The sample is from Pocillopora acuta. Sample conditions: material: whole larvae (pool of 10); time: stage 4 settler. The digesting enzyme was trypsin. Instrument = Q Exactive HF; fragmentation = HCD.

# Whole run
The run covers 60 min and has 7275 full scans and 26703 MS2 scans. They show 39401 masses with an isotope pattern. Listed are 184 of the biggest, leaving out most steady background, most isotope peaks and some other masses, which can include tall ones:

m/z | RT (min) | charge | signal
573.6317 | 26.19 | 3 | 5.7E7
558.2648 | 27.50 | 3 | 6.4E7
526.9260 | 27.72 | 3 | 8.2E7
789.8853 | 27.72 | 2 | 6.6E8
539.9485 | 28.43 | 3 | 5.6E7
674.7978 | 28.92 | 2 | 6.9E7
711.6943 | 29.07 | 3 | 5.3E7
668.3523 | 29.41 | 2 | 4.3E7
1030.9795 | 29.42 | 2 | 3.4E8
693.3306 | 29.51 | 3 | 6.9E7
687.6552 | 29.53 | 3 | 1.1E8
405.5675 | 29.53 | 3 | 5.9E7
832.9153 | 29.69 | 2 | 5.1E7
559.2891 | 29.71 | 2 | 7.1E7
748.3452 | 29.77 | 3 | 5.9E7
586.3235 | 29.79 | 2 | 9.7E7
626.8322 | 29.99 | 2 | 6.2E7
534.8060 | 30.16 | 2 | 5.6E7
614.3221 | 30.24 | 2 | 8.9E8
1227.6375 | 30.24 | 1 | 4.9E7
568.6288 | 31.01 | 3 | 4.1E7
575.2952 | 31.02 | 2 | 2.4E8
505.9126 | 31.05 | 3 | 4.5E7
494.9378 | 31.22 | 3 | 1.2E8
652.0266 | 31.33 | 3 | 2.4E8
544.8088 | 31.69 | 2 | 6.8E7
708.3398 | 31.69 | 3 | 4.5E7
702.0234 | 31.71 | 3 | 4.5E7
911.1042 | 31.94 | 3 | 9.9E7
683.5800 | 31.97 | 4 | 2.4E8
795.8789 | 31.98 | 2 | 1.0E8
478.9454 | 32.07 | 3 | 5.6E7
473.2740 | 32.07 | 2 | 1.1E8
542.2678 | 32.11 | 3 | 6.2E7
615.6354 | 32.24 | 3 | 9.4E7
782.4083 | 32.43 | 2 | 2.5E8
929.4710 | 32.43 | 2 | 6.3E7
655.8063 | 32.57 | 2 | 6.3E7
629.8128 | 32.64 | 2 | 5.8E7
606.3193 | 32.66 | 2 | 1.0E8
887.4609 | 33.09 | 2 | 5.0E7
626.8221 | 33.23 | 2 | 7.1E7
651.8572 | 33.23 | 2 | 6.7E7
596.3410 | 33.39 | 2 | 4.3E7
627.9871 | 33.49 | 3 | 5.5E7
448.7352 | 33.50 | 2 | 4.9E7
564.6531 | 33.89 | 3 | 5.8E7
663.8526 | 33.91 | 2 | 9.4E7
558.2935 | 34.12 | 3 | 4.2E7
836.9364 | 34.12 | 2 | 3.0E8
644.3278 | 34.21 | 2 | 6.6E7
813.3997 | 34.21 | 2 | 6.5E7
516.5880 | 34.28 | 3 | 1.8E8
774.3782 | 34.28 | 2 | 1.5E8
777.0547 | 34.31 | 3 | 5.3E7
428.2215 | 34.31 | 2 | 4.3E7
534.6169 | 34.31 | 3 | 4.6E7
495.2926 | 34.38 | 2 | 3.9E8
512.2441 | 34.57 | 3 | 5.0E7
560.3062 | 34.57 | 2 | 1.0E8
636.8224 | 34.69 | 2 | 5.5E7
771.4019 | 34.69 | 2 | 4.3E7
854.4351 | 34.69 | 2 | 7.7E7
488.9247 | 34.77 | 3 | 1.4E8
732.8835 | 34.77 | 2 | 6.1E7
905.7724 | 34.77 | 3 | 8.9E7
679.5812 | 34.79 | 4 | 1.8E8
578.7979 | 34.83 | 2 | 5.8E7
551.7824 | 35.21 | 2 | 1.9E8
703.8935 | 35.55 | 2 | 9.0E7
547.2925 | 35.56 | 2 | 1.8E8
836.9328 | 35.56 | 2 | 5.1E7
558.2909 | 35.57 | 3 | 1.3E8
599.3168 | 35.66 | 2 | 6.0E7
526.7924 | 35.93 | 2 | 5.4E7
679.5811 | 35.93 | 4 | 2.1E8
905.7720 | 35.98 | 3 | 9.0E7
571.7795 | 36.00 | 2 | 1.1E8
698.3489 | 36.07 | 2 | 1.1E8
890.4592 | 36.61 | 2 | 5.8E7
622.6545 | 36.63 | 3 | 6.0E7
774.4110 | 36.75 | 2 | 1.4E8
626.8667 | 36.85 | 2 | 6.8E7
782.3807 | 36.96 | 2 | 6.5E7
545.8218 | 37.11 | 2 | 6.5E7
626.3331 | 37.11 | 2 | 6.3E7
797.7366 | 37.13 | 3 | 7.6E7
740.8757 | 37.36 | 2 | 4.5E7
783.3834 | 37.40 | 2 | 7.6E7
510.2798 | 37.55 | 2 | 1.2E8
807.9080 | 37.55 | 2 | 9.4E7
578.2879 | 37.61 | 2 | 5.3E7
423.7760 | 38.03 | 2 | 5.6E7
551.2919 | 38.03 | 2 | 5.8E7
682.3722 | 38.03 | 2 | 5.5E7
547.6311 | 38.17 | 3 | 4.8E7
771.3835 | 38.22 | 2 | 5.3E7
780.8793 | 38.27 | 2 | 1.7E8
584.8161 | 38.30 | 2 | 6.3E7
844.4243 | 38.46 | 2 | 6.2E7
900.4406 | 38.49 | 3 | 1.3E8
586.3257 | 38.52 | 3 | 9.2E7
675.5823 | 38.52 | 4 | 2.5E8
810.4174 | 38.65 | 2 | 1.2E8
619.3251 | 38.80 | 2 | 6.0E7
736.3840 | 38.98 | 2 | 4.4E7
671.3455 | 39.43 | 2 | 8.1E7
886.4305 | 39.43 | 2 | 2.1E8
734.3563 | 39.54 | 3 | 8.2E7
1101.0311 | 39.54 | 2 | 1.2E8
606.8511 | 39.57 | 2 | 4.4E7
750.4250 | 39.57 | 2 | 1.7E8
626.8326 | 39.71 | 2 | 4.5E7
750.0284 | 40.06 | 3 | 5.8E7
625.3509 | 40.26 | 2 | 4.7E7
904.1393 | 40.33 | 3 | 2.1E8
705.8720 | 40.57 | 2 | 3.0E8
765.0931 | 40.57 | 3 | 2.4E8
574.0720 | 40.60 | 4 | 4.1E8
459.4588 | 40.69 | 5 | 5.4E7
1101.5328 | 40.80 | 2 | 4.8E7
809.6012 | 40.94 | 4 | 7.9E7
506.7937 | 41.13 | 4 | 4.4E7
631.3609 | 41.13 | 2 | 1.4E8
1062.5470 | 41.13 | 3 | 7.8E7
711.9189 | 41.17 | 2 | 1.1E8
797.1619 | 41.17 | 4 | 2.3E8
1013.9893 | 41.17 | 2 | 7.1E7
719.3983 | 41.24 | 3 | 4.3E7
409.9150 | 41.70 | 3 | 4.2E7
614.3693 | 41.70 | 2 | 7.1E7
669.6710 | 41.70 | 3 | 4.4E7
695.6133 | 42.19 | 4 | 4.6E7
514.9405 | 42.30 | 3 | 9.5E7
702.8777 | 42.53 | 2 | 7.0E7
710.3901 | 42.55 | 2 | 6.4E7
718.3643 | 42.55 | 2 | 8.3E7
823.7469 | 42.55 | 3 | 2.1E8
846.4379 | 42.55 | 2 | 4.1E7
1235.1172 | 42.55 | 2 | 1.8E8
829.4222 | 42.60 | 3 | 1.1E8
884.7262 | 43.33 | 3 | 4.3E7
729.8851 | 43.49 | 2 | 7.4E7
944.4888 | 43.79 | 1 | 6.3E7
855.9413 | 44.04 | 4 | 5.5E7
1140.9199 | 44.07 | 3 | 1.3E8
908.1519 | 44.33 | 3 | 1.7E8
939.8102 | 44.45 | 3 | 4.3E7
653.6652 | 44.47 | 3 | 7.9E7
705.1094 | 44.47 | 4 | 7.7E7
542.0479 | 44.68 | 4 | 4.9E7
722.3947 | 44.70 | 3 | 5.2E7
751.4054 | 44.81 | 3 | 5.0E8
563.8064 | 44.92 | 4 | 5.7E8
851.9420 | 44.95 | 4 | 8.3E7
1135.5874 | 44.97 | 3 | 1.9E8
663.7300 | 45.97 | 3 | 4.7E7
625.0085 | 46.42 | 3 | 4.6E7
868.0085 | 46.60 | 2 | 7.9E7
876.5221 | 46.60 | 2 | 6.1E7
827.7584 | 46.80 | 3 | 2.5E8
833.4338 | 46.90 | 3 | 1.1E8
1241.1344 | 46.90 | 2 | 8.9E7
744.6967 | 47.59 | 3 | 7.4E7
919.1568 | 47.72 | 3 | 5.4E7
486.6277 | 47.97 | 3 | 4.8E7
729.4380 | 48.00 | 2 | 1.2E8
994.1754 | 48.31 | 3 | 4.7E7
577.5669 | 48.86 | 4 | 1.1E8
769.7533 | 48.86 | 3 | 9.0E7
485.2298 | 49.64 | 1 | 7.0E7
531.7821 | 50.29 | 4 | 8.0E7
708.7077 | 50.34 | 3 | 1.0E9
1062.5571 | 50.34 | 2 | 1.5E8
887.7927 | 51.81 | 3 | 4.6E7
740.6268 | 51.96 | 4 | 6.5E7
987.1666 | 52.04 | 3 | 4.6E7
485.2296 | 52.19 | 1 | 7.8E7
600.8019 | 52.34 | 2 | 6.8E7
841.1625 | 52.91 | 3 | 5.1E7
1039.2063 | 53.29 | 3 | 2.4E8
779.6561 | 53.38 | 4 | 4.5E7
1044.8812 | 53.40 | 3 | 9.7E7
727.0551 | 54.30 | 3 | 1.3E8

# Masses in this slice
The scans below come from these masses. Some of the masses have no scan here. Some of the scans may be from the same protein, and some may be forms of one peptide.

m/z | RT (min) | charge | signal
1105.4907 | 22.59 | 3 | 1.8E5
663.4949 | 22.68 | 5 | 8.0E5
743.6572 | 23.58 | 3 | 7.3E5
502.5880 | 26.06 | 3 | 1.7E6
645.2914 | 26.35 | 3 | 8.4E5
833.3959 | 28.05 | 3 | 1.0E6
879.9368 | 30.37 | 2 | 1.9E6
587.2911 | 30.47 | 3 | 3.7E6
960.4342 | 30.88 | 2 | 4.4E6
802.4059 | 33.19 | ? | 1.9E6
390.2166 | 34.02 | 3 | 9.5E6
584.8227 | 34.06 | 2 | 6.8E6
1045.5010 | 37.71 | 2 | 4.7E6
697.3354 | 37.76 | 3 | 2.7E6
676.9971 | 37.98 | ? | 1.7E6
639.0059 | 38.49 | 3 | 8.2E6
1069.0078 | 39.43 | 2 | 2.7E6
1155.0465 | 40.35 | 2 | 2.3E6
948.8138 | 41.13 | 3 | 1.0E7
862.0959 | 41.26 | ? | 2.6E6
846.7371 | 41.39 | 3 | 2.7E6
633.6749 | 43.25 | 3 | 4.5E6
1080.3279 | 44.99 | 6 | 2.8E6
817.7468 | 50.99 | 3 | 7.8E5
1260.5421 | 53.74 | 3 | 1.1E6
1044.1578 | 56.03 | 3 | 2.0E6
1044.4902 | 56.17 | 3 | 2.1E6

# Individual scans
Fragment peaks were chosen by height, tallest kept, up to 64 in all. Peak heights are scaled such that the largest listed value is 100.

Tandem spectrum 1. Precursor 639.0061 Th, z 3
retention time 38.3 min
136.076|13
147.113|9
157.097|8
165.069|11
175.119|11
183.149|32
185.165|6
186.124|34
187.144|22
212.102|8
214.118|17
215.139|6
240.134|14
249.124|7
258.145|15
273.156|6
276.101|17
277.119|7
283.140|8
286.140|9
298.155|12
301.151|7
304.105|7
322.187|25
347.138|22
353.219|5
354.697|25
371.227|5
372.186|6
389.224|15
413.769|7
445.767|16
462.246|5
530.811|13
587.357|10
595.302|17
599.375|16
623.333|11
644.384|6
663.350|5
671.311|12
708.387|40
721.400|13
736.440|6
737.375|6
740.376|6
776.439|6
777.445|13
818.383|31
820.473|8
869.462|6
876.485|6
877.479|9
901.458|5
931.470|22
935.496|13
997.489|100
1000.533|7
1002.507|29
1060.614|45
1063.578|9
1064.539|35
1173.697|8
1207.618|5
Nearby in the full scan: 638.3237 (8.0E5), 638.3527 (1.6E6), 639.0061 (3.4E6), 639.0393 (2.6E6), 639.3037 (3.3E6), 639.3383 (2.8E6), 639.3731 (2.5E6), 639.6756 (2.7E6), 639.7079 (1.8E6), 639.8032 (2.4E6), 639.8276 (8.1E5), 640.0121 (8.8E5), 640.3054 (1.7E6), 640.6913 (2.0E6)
Potential peptides:
1. IPRPPM[Oxidation]PIPYNPFFGR (90%)
Fragment matches:
m/z 136.08: imm. Y
m/z 175.12: y1
m/z 183.15: a2
m/z 354.70: b6++
m/z 595.30: PRPPM[Oxidation] internal
m/z 623.33: y5
m/z 644.38: b6-CH4SO
m/z 708.39: b6
m/z 737.38: y6
m/z 869.46: y15-CH4SO++
m/z 901.46: y15++
m/z 997.49: y8
m/z 1207.62: y10

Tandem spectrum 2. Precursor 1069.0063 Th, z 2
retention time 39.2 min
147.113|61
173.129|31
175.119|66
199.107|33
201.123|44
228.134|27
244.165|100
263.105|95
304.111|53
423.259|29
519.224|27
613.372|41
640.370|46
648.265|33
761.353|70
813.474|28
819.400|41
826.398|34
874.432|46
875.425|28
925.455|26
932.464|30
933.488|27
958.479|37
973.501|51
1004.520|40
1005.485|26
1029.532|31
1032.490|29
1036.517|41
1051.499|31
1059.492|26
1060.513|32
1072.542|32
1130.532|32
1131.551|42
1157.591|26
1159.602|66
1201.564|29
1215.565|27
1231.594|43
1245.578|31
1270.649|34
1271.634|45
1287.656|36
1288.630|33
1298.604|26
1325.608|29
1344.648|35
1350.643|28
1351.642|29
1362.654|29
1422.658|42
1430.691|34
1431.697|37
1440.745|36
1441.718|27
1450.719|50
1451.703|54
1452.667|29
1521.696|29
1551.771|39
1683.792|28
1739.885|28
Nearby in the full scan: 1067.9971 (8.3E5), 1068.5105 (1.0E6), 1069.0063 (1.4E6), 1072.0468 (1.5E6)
Potential peptides:
1. YGDTFTYQSVVILEC[Carbamidomethyl]DPK with an M+2 precursor (99%)
Fragment matches:
m/z 147.11: y1
m/z 244.17: y2
m/z 519.22: y4
m/z 648.27: y5
m/z 761.35: y6
m/z 874.43: y7
m/z 973.50: y8
m/z 1059.49: parent-NH3++
m/z 1159.60: y10
m/z 1287.66: y11
m/z 1450.72: y12
m/z 1551.77: y13

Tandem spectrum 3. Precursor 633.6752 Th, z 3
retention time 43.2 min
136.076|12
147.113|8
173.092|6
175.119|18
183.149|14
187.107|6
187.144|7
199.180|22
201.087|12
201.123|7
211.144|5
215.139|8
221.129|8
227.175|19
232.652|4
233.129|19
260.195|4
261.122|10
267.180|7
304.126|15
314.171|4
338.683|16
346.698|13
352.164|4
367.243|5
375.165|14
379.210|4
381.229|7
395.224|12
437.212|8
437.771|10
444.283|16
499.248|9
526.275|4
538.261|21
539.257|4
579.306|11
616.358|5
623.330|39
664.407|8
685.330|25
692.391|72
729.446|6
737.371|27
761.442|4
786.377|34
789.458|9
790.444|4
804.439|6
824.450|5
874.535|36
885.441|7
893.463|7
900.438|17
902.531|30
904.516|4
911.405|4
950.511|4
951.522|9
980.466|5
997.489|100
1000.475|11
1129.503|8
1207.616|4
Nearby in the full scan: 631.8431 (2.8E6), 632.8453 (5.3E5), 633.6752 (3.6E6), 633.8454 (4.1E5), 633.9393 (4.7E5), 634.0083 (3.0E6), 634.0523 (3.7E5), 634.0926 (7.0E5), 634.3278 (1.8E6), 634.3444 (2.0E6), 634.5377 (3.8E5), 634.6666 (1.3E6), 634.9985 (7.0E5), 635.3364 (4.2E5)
Relative to scan 1, the neutral mass is about 15.99 Da lighter. Recurring here: that scan's y1, y5, y6, y8 and y10. Moved by the same mass, divided by the ion's charge: that scan's b6 to 692.39, b6++ to 346.70, y15++ to 893.46.
Potential peptides:
1. IPRPPMPIPYNPFFGR (99%)
Fragment matches:
m/z 136.08: imm. Y
m/z 175.12: y1
m/z 183.15: a2
m/z 211.14: b2
m/z 232.65: b4++
m/z 233.13: PY-CO internal
m/z 261.12: PY internal
m/z 346.70: b6++
m/z 352.16: FFG internal
m/z 367.24: b3
m/z 375.17: PYN internal
m/z 379.21: y3
m/z 395.22: b7++
m/z 499.25: y8++
m/z 526.28: y4
m/z 579.31: PRPPM internal
m/z 623.33: y5
m/z 692.39: b6
m/z 737.37: y6
m/z 874.54: a8
m/z 893.46: y15++
m/z 900.44: y7
m/z 902.53: b8
m/z 980.47: y8-NH3
m/z 997.49: y8
m/z 1207.62: y10

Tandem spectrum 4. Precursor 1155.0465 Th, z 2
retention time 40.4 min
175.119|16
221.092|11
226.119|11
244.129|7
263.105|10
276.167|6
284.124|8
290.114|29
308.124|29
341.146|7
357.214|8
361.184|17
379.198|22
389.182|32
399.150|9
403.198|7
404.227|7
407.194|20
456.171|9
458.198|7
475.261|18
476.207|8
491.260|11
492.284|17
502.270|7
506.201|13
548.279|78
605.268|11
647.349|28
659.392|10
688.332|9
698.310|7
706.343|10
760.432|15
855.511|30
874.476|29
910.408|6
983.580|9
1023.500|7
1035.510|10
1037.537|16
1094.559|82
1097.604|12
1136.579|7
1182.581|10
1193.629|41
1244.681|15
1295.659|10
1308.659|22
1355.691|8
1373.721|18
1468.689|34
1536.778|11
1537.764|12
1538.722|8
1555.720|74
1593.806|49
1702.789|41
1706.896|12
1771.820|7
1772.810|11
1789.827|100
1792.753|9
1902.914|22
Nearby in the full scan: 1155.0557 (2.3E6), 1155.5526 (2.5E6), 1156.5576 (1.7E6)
Potential peptides:
1. YGSVISFSC[Carbamidomethyl]DVGYNLVGSQTR (99%)
Fragment matches:
m/z 175.12: y1
m/z 221.09: b2
m/z 226.12: GSV-H2O internal
m/z 244.13: GSV internal
m/z 276.17: y2
m/z 290.11: b3-H2O
m/z 308.12: b3
m/z 357.21: GSVI internal
m/z 379.20: a4
m/z 389.18: b4-H2O
m/z 404.23: y3
m/z 407.19: b4
m/z 491.26: y4
m/z 502.27: b5-H2O
m/z 548.28: y5
m/z 647.35: y6
m/z 760.43: y7
m/z 874.48: y8
m/z 1037.54: y9
m/z 1094.56: y10
m/z 1193.63: y11
m/z 1308.66: y12
m/z 1468.69: y13
m/z 1555.72: y14
m/z 1702.79: y15
m/z 1771.82: y16-H2O
m/z 1772.81: y16-H2O iso1
m/z 1789.83: y16
m/z 1902.91: y17

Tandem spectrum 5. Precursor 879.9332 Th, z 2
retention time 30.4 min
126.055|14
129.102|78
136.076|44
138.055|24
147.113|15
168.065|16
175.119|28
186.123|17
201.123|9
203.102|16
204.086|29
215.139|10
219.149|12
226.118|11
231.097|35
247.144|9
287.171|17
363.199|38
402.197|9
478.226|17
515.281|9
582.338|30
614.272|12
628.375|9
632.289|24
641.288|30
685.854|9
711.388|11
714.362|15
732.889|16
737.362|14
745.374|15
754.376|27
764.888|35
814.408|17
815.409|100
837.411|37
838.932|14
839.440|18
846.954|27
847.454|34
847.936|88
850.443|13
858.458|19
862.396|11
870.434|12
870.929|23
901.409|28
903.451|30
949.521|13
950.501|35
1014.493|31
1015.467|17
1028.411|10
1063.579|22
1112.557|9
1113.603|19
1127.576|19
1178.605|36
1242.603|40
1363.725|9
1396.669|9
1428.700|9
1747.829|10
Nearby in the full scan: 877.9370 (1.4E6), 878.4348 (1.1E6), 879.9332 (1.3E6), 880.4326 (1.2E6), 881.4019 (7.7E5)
Potential peptides:
1. TETGKDLLM[Oxidation]IYDTSR (99%)
Fragment matches:
m/z 136.08: imm. Y
m/z 175.12: y1
m/z 203.10: a2
m/z 231.10: b2
m/z 287.17: TGK internal
m/z 363.20: y3
m/z 402.20: TGKD internal
m/z 478.23: y4
m/z 632.29: b6
m/z 641.29: y5
m/z 685.85: y11++
m/z 714.36: y12++
m/z 732.89: y13-CH4SO++
m/z 745.37: b7
m/z 754.38: y6
m/z 764.89: y13++
m/z 837.41: y7-CH4SO
m/z 847.94: parent-CH4SO++
m/z 858.46: b8
m/z 870.93: parent-H2O++
m/z 901.41: y7
m/z 950.50: y8-CH4SO
m/z 1014.49: y8
m/z 1063.58: y9-CH4SO
m/z 1127.58: y9
m/z 1178.61: y10-CH4SO
m/z 1242.60: y10
m/z 1363.73: y12-CH4SO
m/z 1396.67: b12

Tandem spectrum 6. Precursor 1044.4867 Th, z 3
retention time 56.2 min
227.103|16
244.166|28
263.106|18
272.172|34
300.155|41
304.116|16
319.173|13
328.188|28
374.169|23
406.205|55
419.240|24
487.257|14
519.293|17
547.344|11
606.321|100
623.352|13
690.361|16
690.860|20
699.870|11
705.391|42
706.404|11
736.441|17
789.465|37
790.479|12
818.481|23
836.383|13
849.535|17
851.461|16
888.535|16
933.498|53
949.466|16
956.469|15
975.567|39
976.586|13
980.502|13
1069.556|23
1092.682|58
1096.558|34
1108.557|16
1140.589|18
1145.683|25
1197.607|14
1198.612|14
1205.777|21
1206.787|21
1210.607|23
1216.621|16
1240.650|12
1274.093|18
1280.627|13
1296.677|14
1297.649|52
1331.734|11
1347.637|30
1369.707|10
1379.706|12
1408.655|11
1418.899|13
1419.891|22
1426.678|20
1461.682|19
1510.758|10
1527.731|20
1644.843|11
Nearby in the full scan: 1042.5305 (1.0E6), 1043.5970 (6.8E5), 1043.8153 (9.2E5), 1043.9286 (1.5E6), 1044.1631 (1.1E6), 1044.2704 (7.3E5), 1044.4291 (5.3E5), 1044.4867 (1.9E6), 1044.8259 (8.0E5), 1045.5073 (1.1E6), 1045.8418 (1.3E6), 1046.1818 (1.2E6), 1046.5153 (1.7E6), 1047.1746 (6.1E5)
Potential peptides:
1. AVEYPEFIFTEFETESNYDLVSISSGR with an M+2 precursor (99%)
Fragment matches:
m/z 300.16: b3
m/z 319.17: y3
m/z 328.19: DLV internal
m/z 374.17: PEF internal
m/z 406.21: y4
m/z 487.26: PEFI internal
m/z 519.29: y5
m/z 606.32: y6
m/z 705.39: y7
m/z 818.48: y8
m/z 836.38: b7
m/z 933.50: y9
m/z 949.47: b8
m/z 1096.56: y10
m/z 1210.61: y11
m/z 1297.65: y12
m/z 1426.68: y13
m/z 1527.73: y14

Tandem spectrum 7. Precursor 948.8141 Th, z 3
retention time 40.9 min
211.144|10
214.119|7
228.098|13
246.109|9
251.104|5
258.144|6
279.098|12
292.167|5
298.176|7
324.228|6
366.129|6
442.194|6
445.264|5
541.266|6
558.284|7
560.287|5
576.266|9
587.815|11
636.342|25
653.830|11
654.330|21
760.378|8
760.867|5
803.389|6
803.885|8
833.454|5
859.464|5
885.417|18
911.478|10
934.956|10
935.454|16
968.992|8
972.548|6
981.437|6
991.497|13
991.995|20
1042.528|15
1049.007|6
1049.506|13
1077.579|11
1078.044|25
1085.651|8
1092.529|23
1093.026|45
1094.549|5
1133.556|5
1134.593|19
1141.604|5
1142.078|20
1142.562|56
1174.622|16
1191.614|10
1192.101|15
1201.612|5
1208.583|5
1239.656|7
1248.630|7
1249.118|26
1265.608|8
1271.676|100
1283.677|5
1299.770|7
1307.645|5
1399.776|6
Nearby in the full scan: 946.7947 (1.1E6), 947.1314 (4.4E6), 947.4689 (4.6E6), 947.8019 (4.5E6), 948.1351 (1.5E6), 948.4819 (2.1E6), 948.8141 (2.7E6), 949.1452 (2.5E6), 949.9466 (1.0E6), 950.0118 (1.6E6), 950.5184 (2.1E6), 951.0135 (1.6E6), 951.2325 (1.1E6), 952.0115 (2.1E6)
Potential peptides:
1. YDSPIIAFDGTTYKPPPFTSSGNVLR with an M+1 precursor (90%)
Fragment matches:
m/z 251.10: a2
m/z 279.10: b2
m/z 292.17: PPP internal
m/z 298.18: SPI internal
m/z 324.23: PII internal
m/z 366.13: b3
m/z 576.27: b5
m/z 587.82: y11++
m/z 636.34: y12++
m/z 833.45: y8
m/z 911.48: y17++
m/z 968.99: y18++
m/z 1042.53: y19++
m/z 1077.58: y10
m/z 1078.04: y20++
m/z 1134.59: y21++
m/z 1174.62: y11
m/z 1239.66: y23++
m/z 1271.68: y12
m/z 1399.78: y13

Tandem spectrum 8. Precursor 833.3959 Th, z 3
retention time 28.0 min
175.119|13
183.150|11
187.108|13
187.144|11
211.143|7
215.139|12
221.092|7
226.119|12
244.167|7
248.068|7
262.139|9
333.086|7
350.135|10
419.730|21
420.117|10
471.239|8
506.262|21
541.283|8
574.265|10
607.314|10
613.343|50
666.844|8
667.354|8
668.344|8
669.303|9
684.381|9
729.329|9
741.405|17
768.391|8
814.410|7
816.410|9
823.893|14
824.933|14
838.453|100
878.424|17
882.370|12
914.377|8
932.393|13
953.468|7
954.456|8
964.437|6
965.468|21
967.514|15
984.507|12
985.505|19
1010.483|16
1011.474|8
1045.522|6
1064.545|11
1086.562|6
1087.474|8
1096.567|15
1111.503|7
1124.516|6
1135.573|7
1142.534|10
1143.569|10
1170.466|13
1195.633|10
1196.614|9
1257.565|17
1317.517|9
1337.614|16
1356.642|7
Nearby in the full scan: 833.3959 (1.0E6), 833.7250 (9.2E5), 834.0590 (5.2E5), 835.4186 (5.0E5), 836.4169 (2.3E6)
Potential peptides:
1. WTGTQPTC[Carbamidomethyl]PIVSC[Carbamidomethyl]GDPGAPANGVR (90%)
Fragment matches:
m/z 175.12: y1
m/z 226.12: PGA internal
m/z 333.09: C[Carbamidomethyl]GD internal
m/z 419.73: y9++
m/z 420.12: SC[Carbamidomethyl]GD internal
m/z 574.27: b5
m/z 613.34: y6
m/z 667.35: y7-NH3
m/z 668.34: PTC[Carbamidomethyl]PIV internal
m/z 684.38: y7
m/z 741.41: y8
m/z 838.45: y9
m/z 914.38: b8-H2O
m/z 932.39: b8
m/z 953.47: y10
m/z 954.46: y19-NH3++
m/z 1124.52: b10-H2O
m/z 1142.53: b10
m/z 1257.57: y13
m/z 1356.64: y14

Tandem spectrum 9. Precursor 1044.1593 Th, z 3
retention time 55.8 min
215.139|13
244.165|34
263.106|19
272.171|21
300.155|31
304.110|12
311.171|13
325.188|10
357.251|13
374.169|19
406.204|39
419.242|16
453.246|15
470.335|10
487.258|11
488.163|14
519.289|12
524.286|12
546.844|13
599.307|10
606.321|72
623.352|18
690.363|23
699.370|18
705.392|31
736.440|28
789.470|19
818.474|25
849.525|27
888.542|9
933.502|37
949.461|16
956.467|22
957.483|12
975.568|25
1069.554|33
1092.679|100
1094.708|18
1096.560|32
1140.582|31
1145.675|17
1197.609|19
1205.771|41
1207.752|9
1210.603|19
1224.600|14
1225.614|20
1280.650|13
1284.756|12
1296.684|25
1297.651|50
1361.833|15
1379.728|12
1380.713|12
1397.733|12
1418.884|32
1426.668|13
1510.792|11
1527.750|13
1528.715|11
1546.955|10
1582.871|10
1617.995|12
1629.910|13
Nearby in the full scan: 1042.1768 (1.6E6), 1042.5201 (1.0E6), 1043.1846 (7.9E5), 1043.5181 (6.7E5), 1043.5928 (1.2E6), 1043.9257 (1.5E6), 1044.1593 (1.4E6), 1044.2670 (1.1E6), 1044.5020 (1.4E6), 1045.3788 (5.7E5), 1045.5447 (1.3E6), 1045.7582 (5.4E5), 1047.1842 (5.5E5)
Potential peptides:
1. AVEYPEFIFTEFETESNYDLVSISSGR with an M+1 precursor (99%)
Fragment matches:
m/z 300.16: b3
m/z 374.17: PEF internal
m/z 406.20: y4
m/z 487.26: PEFI internal
m/z 519.29: y5
m/z 606.32: y6
m/z 705.39: y7
m/z 818.47: y8
m/z 933.50: y9
m/z 949.46: b8
m/z 1096.56: y10
m/z 1210.60: y11
m/z 1297.65: y12
m/z 1426.67: y13
m/z 1527.75: y14

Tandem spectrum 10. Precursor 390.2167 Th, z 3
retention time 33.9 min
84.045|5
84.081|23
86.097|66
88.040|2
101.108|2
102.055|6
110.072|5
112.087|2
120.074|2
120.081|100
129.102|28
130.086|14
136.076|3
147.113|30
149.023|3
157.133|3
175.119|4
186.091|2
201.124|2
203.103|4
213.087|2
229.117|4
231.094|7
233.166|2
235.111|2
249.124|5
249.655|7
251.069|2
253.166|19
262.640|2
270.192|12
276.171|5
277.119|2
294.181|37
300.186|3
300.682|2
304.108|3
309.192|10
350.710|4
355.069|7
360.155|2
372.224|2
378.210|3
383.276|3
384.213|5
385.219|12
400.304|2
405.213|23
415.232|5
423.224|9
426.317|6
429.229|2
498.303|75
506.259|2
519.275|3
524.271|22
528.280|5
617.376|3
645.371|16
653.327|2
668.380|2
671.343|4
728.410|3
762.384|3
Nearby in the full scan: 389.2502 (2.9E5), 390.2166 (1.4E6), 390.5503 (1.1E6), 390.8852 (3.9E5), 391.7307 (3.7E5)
Potential peptides:
1. IRLDFTEFK (99%)
Fragment matches:
m/z 84.05: imm. E-H2O
m/z 84.08: imm. K-NH3
m/z 86.10: imm. L/I
m/z 88.04: imm. D
m/z 101.11: imm. K
m/z 102.06: imm. E
m/z 112.09: imm. R-NH3
m/z 120.08: imm. F
m/z 129.10: y1-H2O
m/z 130.09: y1-NH3
m/z 147.11: y1
m/z 201.12: LD-CO internal
m/z 229.12: LD internal
m/z 249.12: FT internal
m/z 249.66: b4++
m/z 253.17: b2-NH3
m/z 262.64: y4++
m/z 270.19: b2
m/z 276.17: y2-H2O
m/z 277.12: EF internal
m/z 294.18: y2
m/z 383.28: b3
m/z 384.21: parent-H2O+++
m/z 385.22: RLD internal
m/z 405.21: y3-H2O
m/z 423.22: y3
m/z 429.23: b7-H2O++
m/z 498.30: b4
m/z 506.26: y4-H2O
m/z 519.28: y8-H2O++
m/z 524.27: y4
m/z 528.28: y8++
m/z 617.38: a5
m/z 645.37: b5
m/z 653.33: y5-H2O
m/z 671.34: y5
m/z 728.41: b6-H2O

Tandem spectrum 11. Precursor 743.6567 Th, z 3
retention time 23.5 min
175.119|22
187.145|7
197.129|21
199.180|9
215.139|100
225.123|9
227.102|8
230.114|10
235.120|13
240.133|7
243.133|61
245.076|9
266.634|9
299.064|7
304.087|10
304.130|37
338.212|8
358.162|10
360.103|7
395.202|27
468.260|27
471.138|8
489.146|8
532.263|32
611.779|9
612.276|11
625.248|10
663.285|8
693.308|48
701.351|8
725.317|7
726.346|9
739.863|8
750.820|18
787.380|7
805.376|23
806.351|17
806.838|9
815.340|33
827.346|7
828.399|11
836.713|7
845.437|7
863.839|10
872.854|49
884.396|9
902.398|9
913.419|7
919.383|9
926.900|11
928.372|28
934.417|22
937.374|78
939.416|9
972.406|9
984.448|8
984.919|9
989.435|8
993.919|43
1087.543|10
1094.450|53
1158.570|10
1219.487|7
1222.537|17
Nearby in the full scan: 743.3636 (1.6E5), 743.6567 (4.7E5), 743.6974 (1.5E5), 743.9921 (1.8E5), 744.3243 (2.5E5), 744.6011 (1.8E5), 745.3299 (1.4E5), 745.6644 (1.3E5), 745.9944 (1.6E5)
Potential peptides:
1. ELIEDEDYKC[Carbamidomethyl]EC[Carbamidomethyl]LHGYR (99%)
Fragment matches:
m/z 175.12: y1
m/z 215.14: a2
m/z 225.12: b2-H2O
m/z 243.13: b2
m/z 245.08: ED internal
m/z 266.63: y4++
m/z 358.16: IED internal
m/z 360.10: DED internal
m/z 395.20: y3
m/z 489.15: EDED internal
m/z 532.26: y4
m/z 611.78: y9++
m/z 612.28: y9++ iso1
m/z 625.25: y14+++
m/z 693.31: y10++
m/z 750.82: y11++
m/z 805.38: y6
m/z 815.34: y12++
m/z 863.84: y13-H2O++
m/z 872.85: y13++
m/z 928.37: y14-H2O++
m/z 934.42: y7
m/z 937.37: y14++
m/z 984.92: y15-H2O++
m/z 993.92: y15++
m/z 1094.45: y8
m/z 1222.54: y9

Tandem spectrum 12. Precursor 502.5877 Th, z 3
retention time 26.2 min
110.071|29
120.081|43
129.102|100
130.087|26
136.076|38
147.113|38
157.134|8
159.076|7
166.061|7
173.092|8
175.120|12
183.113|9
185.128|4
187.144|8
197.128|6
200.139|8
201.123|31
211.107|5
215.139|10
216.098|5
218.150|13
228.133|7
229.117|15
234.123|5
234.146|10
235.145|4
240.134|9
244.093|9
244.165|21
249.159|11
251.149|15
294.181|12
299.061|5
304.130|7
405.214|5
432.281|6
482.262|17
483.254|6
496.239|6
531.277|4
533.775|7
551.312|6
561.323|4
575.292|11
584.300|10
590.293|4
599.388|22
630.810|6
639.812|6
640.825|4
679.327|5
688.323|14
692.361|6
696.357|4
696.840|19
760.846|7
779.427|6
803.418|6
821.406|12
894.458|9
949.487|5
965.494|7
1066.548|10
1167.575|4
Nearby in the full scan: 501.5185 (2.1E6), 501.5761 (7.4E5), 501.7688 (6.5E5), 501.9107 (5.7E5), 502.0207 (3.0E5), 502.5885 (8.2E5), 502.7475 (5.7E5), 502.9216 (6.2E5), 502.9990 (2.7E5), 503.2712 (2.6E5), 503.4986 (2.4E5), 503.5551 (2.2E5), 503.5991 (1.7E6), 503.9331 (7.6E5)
Potential peptides:
1. INEAEKEMETLAK (99%)
Fragment matches:
m/z 129.10: y1-H2O
m/z 130.09: y1-NH3
m/z 147.11: y1
m/z 200.14: a2
m/z 201.12: y2-NH3
m/z 211.11: b2-NH3
m/z 218.15: y2
m/z 228.13: b2
m/z 432.28: y4
m/z 561.32: y5
m/z 575.29: y10++
m/z 630.81: y11-H2O++
m/z 639.81: y11++
m/z 688.32: y12-NH3++
m/z 692.36: y6
m/z 696.84: y12++
m/z 821.41: y7

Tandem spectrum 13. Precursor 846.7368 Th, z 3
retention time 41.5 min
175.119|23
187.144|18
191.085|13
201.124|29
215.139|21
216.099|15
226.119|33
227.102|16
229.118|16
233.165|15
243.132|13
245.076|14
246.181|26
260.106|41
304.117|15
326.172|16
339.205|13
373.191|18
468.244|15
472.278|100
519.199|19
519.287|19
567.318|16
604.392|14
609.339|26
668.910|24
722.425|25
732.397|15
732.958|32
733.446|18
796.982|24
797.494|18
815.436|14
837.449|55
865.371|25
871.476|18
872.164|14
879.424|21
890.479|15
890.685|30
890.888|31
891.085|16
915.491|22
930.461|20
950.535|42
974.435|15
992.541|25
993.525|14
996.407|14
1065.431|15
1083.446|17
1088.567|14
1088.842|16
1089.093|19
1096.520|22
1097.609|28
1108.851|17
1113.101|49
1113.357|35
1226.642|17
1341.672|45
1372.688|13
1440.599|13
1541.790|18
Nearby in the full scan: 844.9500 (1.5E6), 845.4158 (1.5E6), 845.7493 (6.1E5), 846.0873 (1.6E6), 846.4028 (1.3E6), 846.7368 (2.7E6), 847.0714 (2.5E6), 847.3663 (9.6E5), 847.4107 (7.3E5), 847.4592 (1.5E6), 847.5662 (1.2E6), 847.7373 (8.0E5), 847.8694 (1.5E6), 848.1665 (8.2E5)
Potential peptides:
1. SMKPYEEMSIDEFLDLHPEVK with an M+1 precursor (99%)
Fragment matches:
m/z 191.09: a2
m/z 246.18: y2
m/z 326.17: PEV internal
m/z 472.28: y4
m/z 609.34: y5
m/z 722.43: y6
m/z 837.45: y7
m/z 865.37: b7
m/z 950.54: y8
m/z 996.41: b8
m/z 1065.43: b9-H2O
m/z 1083.45: b9
m/z 1097.61: y9
m/z 1226.64: y10
m/z 1341.67: y11
m/z 1440.60: b12
m/z 1541.79: y13

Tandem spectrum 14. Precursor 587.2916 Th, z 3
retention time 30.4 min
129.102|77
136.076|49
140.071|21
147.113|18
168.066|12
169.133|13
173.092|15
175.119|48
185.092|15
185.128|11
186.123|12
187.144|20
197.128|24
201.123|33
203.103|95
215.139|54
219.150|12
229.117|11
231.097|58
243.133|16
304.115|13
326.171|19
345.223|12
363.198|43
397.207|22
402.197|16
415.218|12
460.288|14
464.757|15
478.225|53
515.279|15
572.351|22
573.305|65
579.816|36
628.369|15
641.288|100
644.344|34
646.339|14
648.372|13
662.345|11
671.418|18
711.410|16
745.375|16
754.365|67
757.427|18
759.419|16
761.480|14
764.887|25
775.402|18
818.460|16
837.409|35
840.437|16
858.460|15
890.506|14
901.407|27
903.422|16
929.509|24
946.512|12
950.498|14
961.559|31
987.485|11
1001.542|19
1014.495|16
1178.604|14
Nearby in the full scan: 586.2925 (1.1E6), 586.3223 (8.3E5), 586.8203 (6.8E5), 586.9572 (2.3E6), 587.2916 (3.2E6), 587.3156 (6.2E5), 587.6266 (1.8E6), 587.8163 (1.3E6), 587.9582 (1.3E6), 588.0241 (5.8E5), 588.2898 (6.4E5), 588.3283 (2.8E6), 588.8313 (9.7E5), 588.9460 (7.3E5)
Potential peptides:
1. TETGKDLLM[Oxidation]IYDTSR with an M+1 precursor (99%)
Fragment matches:
m/z 136.08: imm. Y
m/z 175.12: y1
m/z 203.10: a2
m/z 231.10: b2
m/z 304.12: DTS internal
m/z 363.20: y3
m/z 402.20: TGKD internal
m/z 478.23: y4
m/z 641.29: y5
m/z 745.38: b7
m/z 754.37: y6
m/z 764.89: y13++
m/z 837.41: y7-CH4SO
m/z 858.46: b8
m/z 901.41: y7
m/z 950.50: y8-CH4SO
m/z 987.49: b9-H2O
m/z 1014.50: y8
m/z 1178.60: y10-CH4SO

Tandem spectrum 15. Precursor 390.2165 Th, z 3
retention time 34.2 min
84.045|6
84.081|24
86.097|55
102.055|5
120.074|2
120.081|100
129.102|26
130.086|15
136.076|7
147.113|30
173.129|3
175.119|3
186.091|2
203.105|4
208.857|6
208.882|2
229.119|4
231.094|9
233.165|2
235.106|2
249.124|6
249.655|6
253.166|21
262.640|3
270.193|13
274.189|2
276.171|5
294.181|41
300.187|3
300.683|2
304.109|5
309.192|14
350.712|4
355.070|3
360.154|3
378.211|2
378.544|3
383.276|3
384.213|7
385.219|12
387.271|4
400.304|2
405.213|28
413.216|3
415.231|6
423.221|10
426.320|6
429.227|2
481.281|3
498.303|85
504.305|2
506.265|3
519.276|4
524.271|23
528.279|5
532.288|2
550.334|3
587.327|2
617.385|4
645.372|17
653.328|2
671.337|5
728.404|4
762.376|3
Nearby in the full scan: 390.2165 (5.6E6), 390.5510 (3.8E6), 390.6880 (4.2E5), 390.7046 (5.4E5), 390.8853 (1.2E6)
Same precursor as scan 10 and at about the same time. The peaks in common include that scan's b5, y1, y2, y3, y4, y4++, y5 and y8++.
Potential peptides:
1. IRLDFTEFK (99%)
Fragment matches:
m/z 84.05: imm. E-H2O
m/z 84.08: imm. K-NH3
m/z 86.10: imm. L/I
m/z 102.06: imm. E
m/z 120.08: imm. F
m/z 129.10: y1-H2O
m/z 130.09: y1-NH3
m/z 147.11: y1
m/z 229.12: LD internal
m/z 249.12: FT internal
m/z 249.66: b4++
m/z 253.17: b2-NH3
m/z 262.64: y4++
m/z 270.19: b2
m/z 276.17: y2-H2O
m/z 294.18: y2
m/z 383.28: b3
m/z 384.21: parent-H2O+++
m/z 385.22: RLD internal
m/z 405.21: y3-H2O
m/z 423.22: y3
m/z 429.23: b7-H2O++
m/z 481.28: b4-NH3
m/z 498.30: b4
m/z 506.27: y4-H2O
m/z 519.28: y8-H2O++
m/z 524.27: y4
m/z 528.28: y8++
m/z 532.29: RLDF internal
m/z 645.37: b5
m/z 653.33: y5-H2O
m/z 671.34: y5
m/z 728.40: b6-H2O

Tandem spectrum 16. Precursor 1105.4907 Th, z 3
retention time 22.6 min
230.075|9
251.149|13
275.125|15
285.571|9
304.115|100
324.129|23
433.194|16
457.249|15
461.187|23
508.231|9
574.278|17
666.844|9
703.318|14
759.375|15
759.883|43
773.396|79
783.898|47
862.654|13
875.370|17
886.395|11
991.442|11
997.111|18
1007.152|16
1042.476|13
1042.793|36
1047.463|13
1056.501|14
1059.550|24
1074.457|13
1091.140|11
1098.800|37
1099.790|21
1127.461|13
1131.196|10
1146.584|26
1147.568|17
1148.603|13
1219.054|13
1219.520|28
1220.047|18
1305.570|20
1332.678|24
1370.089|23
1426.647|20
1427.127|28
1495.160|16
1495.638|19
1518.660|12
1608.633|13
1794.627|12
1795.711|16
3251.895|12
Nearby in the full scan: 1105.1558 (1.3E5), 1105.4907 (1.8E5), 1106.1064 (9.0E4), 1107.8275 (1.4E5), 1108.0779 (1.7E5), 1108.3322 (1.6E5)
Potential peptides:
1. ADHHLEGDESQTC[Carbamidomethyl]QADGQ[Deamidated]WSGTKPVC[Carbamidomethyl]LER with an M+2 precursor (45%)
2. ADHHLEGDESQTC[Carbamidomethyl]Q[Deamidated]ADGQWSGTKPVC[Carbamidomethyl]LER with an M+2 precursor (30%)
3. ADHHLEGDESQ[Deamidated]TC[Carbamidomethyl]QADGQWSGTKPVC[Carbamidomethyl]LER with an M+2 precursor (10%)
4. ADHHLEGDESQTC[Carbamidomethyl]QADGQWSGTKPVC[Carbamidomethyl]LER with an M+3 precursor (5%)
Either deamidation, or the instrument picked a heavier isotope.
Fragment matches, assuming the first:
m/z 251.15: HL internal
m/z 275.13: HH internal
m/z 324.13: b3
m/z 433.19: a4
m/z 461.19: b4
m/z 574.28: b5
m/z 666.84: y11++
m/z 703.32: b6
m/z 759.88: y13++
m/z 773.40: y6
m/z 875.37: b8
m/z 997.11: y26+++
m/z 1042.79: y27+++
m/z 1047.46: y18++
m/z 1059.55: y9
m/z 1098.80: parent-H2O+++
m/z 1127.46: b20++
m/z 1146.58: y10
m/z 1219.52: b11
m/z 1305.57: y23++
m/z 1332.68: y11
m/z 1370.09: y24++
m/z 1426.65: y25++
m/z 1495.16: y26++
m/z 1608.63: b14

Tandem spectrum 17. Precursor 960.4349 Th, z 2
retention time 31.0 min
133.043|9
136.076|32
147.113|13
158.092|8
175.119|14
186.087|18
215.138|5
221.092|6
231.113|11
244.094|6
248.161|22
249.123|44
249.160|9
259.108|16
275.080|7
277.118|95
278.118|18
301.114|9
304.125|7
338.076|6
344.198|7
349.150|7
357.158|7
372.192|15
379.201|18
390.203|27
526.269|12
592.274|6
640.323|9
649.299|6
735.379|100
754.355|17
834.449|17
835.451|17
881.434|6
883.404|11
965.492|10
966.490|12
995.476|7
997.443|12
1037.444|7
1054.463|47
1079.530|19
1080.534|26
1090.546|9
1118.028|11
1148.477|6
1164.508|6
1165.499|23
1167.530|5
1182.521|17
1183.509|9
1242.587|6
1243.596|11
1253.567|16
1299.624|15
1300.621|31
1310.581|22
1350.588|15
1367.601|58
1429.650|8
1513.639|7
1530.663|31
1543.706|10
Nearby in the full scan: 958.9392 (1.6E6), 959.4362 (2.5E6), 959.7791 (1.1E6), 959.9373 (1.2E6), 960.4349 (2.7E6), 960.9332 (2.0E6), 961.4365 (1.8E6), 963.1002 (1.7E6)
Potential peptides:
1. ITC[Carbamidomethyl]N[Deamidated]EGYNMVPASSAFR with an M+2 precursor (60%)
2. ITC[Carbamidomethyl]NEGYNMVPASSAFR with an M+3 precursor (30%)
Either deamidation, or the instrument picked a heavier isotope.
Fragment matches, assuming the first:
m/z 133.04: imm. C(cam)
m/z 136.08: imm. Y
m/z 158.09: y1-NH3
m/z 175.12: y1
m/z 215.14: b2
m/z 357.16: b3-H2O
m/z 735.38: y7
m/z 834.45: y8
m/z 835.45: y8 iso1
m/z 965.49: y9
m/z 966.49: y9 iso1
m/z 1079.53: y10
m/z 1080.53: y10 iso1
m/z 1242.59: y11
m/z 1243.60: y11 iso1
m/z 1299.62: y12
m/z 1300.62: y12 iso1
m/z 1543.71: y14

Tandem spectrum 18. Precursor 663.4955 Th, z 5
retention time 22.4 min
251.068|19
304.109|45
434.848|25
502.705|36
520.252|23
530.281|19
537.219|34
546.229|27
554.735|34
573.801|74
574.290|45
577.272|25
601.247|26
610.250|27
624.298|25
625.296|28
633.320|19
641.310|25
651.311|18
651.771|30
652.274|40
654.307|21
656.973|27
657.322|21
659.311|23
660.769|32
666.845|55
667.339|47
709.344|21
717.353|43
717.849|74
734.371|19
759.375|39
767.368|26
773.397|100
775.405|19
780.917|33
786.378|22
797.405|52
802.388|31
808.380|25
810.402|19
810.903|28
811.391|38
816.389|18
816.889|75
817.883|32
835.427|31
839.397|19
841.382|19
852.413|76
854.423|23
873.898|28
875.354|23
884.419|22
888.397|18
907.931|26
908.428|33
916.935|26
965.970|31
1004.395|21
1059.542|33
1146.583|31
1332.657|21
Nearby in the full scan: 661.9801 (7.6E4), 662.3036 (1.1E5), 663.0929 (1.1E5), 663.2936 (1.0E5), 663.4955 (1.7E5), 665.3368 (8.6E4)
Potential peptides:
1. ADHHLEGDESQTC[Carbamidomethyl]QADGQWSGTKPVC[Carbamidomethyl]LER with an M+2 precursor (85%)
2. something else (15%)
Fragment matches:
m/z 502.71: b9++
m/z 530.28: y9++
m/z 537.22: b10-H2O++
m/z 546.23: b10++
m/z 573.80: y10++
m/z 577.27: y4
m/z 601.25: b11-H2O++
m/z 610.25: b11++
m/z 651.77: b12-H2O++
m/z 652.27: b12-NH3++
m/z 659.31: y5-NH3
m/z 660.77: b12++
m/z 666.85: y11++
m/z 759.38: y13++
m/z 773.40: y6
m/z 808.38: y14-NH3++
m/z 816.89: y14++
m/z 852.41: y15++
m/z 875.35: b8
m/z 907.93: y16-NH3++
m/z 908.43: y16-NH3++ iso1
m/z 1004.40: b9
m/z 1059.54: y9
m/z 1146.58: y10
m/z 1332.66: y11

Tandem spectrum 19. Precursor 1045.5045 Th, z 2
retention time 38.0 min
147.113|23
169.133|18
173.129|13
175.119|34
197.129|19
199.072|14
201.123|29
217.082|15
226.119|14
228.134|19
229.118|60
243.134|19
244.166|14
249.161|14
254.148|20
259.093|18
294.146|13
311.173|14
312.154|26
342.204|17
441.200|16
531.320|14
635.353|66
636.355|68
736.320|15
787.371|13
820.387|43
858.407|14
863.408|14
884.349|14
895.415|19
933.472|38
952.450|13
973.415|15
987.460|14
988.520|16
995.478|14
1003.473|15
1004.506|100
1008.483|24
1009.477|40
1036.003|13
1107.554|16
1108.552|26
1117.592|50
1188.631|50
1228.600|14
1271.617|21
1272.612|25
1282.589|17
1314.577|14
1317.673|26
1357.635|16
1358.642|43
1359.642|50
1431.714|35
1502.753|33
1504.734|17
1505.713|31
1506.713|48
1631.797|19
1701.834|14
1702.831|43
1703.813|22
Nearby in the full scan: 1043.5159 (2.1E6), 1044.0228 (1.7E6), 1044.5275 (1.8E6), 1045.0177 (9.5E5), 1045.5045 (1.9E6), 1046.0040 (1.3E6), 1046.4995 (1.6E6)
Potential peptides:
1. ESIEEANEAIALC[Carbamidomethyl]EAELAK (99%)
Fragment matches:
m/z 147.11: y1
m/z 199.07: b2-H2O
m/z 201.12: y2-NH3
m/z 217.08: b2
m/z 312.15: b3-H2O
m/z 441.20: b4-H2O
m/z 820.39: y7
m/z 933.47: y8
m/z 973.42: b9
m/z 1004.51: y9
m/z 1117.59: y10
m/z 1188.63: y11
m/z 1317.67: y12
m/z 1431.71: y13
m/z 1502.75: y14
m/z 1631.80: y15

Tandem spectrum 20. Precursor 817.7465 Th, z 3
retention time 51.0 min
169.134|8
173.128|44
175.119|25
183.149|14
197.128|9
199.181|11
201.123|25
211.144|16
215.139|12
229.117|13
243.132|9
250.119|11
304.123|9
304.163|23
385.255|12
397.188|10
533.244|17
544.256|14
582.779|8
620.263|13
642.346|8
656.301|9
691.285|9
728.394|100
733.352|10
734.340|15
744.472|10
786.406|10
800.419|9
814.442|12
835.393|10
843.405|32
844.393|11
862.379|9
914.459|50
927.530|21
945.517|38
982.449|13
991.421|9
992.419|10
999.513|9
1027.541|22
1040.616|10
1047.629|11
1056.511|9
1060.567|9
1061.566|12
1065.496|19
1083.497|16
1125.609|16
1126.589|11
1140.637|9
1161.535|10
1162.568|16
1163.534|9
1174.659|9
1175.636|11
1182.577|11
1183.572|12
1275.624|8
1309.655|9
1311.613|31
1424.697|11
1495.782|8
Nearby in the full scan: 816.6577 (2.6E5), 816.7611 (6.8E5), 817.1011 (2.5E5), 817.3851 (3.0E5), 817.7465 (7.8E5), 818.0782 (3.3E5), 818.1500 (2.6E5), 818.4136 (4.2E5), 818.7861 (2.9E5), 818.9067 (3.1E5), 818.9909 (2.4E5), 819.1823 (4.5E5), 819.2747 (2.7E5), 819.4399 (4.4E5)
Potential peptides:
1. KVDDFETFTVELLADPVIDER (99%)
Fragment matches:
m/z 169.13: PV-CO internal
m/z 173.13: TV-CO internal
m/z 175.12: y1
m/z 197.13: PV internal
m/z 201.12: TV internal
m/z 211.14: b2-NH3
m/z 215.14: EL-CO internal
m/z 229.12: VE internal
m/z 243.13: EL internal
m/z 304.16: y2
m/z 533.24: b9-H2O++
m/z 582.78: b10-H2O++
m/z 656.30: b11++
m/z 728.39: y6
m/z 734.34: b6
m/z 800.42: y14-NH3++
m/z 835.39: b7
m/z 843.41: y7
m/z 914.46: y8
m/z 982.45: b8
m/z 1027.54: y9
m/z 1065.50: b9-H2O
m/z 1083.50: b9
m/z 1140.64: y10
m/z 1182.58: b10
m/z 1183.57: b10 iso1
m/z 1311.61: b11
m/z 1424.70: b12
Apparently also in the isolation window: YKELQDVIAILGLEELSDQDR (3+), giving y5 620.26, y6 733.35, b9 1060.57, y10 1161.54

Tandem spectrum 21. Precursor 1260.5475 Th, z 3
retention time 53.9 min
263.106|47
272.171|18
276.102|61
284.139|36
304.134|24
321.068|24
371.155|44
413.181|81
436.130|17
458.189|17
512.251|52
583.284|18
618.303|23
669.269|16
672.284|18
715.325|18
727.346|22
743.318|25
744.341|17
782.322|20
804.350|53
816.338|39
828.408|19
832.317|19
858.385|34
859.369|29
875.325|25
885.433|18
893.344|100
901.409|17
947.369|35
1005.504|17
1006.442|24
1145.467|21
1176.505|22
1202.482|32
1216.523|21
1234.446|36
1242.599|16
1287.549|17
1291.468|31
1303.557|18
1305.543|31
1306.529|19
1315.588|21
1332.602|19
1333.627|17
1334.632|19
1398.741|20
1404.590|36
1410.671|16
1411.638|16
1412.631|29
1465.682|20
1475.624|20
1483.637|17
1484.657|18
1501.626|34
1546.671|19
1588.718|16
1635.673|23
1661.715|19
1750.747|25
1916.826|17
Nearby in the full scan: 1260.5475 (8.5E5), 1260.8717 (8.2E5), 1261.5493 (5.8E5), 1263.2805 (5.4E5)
Potential peptides: no confident match

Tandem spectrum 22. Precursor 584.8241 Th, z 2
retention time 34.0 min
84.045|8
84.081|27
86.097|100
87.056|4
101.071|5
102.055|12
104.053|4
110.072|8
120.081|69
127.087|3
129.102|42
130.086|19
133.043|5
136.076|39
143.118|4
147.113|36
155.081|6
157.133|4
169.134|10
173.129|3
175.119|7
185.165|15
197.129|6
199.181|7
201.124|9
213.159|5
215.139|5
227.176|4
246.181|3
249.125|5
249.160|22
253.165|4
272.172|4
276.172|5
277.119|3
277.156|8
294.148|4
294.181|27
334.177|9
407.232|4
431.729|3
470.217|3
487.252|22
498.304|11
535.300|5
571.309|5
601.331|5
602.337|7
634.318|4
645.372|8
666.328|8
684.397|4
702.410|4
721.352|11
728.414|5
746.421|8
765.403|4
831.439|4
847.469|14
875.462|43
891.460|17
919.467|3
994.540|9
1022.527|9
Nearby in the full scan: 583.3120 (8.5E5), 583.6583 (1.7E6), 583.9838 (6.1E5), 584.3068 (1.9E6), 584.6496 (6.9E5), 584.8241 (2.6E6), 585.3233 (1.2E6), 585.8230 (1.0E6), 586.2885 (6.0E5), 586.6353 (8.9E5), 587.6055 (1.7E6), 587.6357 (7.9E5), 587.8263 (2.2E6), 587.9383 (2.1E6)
The same neutral mass as scan 10, at another charge and at about the same time. Recurring here: that scan's b4, b5, y1 and y2.
Potential peptides:
1. IRLDFTEFK (99%)
Fragment matches:
m/z 84.05: imm. E-H2O
m/z 84.08: imm. K-NH3
m/z 86.10: imm. L/I
m/z 102.06: imm. E
m/z 120.08: imm. F
m/z 129.10: y1-H2O
m/z 130.09: y1-NH3
m/z 147.11: y1
m/z 249.13: FT internal
m/z 253.17: b2-NH3
m/z 276.17: y2-H2O
m/z 277.12: EF internal
m/z 277.16: y2-NH3
m/z 294.18: y2
m/z 498.30: b4
m/z 645.37: b5
m/z 728.41: b6-H2O
m/z 746.42: b6
m/z 847.47: a7
m/z 875.46: b7
m/z 994.54: a8
m/z 1022.53: b8
Apparently also in the isolation window: IAKEEIFGPVMQIM[Oxidation]K (3+), giving y2 294.15, y3 407.23, b5 571.31, y5 666.33, b6 684.40, y6 765.40

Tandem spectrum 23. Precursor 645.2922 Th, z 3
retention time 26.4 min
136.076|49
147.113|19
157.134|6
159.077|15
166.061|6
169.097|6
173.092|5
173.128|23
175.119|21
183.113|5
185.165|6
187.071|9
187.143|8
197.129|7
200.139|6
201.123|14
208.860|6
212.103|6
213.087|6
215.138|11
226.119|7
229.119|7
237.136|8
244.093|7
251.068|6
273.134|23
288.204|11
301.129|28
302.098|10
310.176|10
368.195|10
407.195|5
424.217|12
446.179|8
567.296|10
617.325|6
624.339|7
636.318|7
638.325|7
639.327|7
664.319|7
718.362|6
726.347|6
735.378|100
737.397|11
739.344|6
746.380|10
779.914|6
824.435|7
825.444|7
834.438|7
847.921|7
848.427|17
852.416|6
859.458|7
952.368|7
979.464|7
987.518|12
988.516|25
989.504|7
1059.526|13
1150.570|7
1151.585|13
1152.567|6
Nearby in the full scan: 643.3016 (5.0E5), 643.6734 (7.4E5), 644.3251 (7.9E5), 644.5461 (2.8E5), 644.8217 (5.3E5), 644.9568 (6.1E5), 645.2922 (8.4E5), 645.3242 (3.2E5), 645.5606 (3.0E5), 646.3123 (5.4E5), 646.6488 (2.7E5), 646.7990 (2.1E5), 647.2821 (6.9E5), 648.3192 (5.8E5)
Potential peptides:
1. ITC[Carbamidomethyl]NEGYNM[Oxidation]VPASSAFR with an M+1 precursor (90%)
Fragment matches:
m/z 136.08: imm. Y
m/z 175.12: y1
m/z 187.14: a2
m/z 197.13: b2-H2O
m/z 215.14: b2
m/z 368.20: y7++
m/z 567.30: y5
m/z 638.33: y6
m/z 639.33: y6 iso1
m/z 718.36: y7-NH3
m/z 735.38: y7
m/z 834.44: y8
m/z 952.37: b8

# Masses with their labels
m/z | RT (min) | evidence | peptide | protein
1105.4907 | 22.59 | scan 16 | ADHHLEGDESQTC[Carbamidomethyl]QADGQ[Deamidated]WSGTKPVC[Carbamidomethyl]LER with an M+2 precursor (uncertain) | Sushi, von Willebrand factor type A, EGF and pentraxin domain-containing protein 1-like (A0AAU9W4M3)
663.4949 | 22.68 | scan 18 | ADHHLEGDESQTC[Carbamidomethyl]QADGQWSGTKPVC[Carbamidomethyl]LER with an M+2 precursor | Sushi, von Willebrand factor type A, EGF and pentraxin domain-containing protein 1-like (A0AAU9W4M3)
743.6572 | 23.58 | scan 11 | ELIEDEDYKC[Carbamidomethyl]EC[Carbamidomethyl]LHGYR | EGF-like domain-containing protein (A0A3M6V004)
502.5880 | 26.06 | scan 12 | INEAEKEMETLAK | ATP synthase subunit d, mitochondrial (A0AAU9W1Z4)
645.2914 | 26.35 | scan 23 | ITC[Carbamidomethyl]NEGYNM[Oxidation]VPASSAFR with an M+1 precursor | Sushi, von Willebrand factor type A, EGF and pentraxin domain-containing protein 1-like (A0AAU9W4M3)
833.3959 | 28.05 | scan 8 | WTGTQPTC[Carbamidomethyl]PIVSC[Carbamidomethyl]GDPGAPANGVR | Sushi, von Willebrand factor type A, EGF and pentraxin domain-containing protein 1-like (A0AAU9W4M3)
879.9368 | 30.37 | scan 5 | TETGKDLLM[Oxidation]IYDTSR | Sushi, von Willebrand factor type A, EGF and pentraxin domain-containing protein 1-like (A0AAU9W4M3)
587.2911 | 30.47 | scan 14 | TETGKDLLM[Oxidation]IYDTSR with an M+1 precursor | Sushi, von Willebrand factor type A, EGF and pentraxin domain-containing protein 1-like (A0AAU9W4M3)
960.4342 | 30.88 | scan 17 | ITC[Carbamidomethyl]N[Deamidated]EGYNMVPASSAFR with an M+2 precursor (uncertain) | Sushi, von Willebrand factor type A, EGF and pentraxin domain-containing protein 1-like (A0AAU9W4M3)
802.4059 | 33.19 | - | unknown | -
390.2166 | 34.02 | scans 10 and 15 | IRLDFTEFK | Sushi, von Willebrand factor type A, EGF and pentraxin domain-containing protein 1-like (A0AAU9W4M3)
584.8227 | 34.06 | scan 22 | IRLDFTEFK | Sushi, von Willebrand factor type A, EGF and pentraxin domain-containing protein 1-like (A0AAU9W4M3)
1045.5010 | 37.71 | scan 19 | ESIEEANEAIALC[Carbamidomethyl]EAELAK | ATP synthase subunit d, mitochondrial (A0AAU9W1Z4)
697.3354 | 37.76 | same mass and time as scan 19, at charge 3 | ESIEEANEAIALC[Carbamidomethyl]EAELAK | ATP synthase subunit d, mitochondrial (A0AAU9W1Z4)
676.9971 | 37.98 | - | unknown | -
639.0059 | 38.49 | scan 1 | IPRPPM[Oxidation]PIPYNPFFGR | EGF-like domain-containing protein (A0A3M6V004)
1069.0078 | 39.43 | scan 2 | YGDTFTYQSVVILEC[Carbamidomethyl]DPK with an M+2 precursor | Sushi, von Willebrand factor type A, EGF and pentraxin domain-containing protein 1-like (A0AAU9W4M3)
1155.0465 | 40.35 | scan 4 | YGSVISFSC[Carbamidomethyl]DVGYNLVGSQTR | Sushi, von Willebrand factor type A, EGF and pentraxin domain-containing protein 1-like (A0AAU9W4M3)
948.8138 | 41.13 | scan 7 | YDSPIIAFDGTTYKPPPFTSSGNVLR with an M+1 precursor | Sushi, von Willebrand factor type A, EGF and pentraxin domain-containing protein 1-like (A0AAU9W4M3)
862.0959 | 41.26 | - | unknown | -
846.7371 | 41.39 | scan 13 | SMKPYEEMSIDEFLDLHPEVK with an M+1 precursor | ATP synthase subunit d, mitochondrial (A0AAU9W1Z4)
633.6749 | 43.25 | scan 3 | IPRPPMPIPYNPFFGR | EGF-like domain-containing protein (A0A3M6V004)
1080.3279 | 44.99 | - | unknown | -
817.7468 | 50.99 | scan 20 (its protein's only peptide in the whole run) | KVDDFETFTVELLADPVIDER | Calponin-homology (CH) domain-containing protein (A0A3M6T551) (rests on one peptide)
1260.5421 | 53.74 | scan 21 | unknown | -
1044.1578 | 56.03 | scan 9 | AVEYPEFIFTEFETESNYDLVSISSGR with an M+1 precursor | Sushi, von Willebrand factor type A, EGF and pentraxin domain-containing protein 1-like (A0AAU9W4M3)
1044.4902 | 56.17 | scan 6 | AVEYPEFIFTEFETESNYDLVSISSGR with an M+2 precursor | Sushi, von Willebrand factor type A, EGF and pentraxin domain-containing protein 1-like (A0AAU9W4M3)

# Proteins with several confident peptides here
- Scans 1, 3 and 11: 2 peptides of EGF-like domain-containing protein (pdam_00007746, A0A3M6V004, Pocillopora damicornis). These scans cover residues 124-139 and 409-425 of its 658 residues.
- Scans 2, 4, 5, 6, 7, 8, 9, 10, 14, 15, 16, 17, 18, 22 and 23: 9 peptides of Sushi, von Willebrand factor type A, EGF and pentraxin domain-containing protein 1-like (PMEA_00032933, A0AAU9W4M3, Pocillopora meandrina). These scans cover residues 2197-2213, 2266-2294, 2314-2334, 2342-2383, 2450-2499 and 2557-2583 of its 2648 residues.
- Scans 12, 13 and 19: 3 peptides of ATP synthase subunit d, mitochondrial (PMEA_00025873, A0AAU9W1Z4, Pocillopora meandrina). These scans cover residues 90-121 and 124-144 of its 161 residues.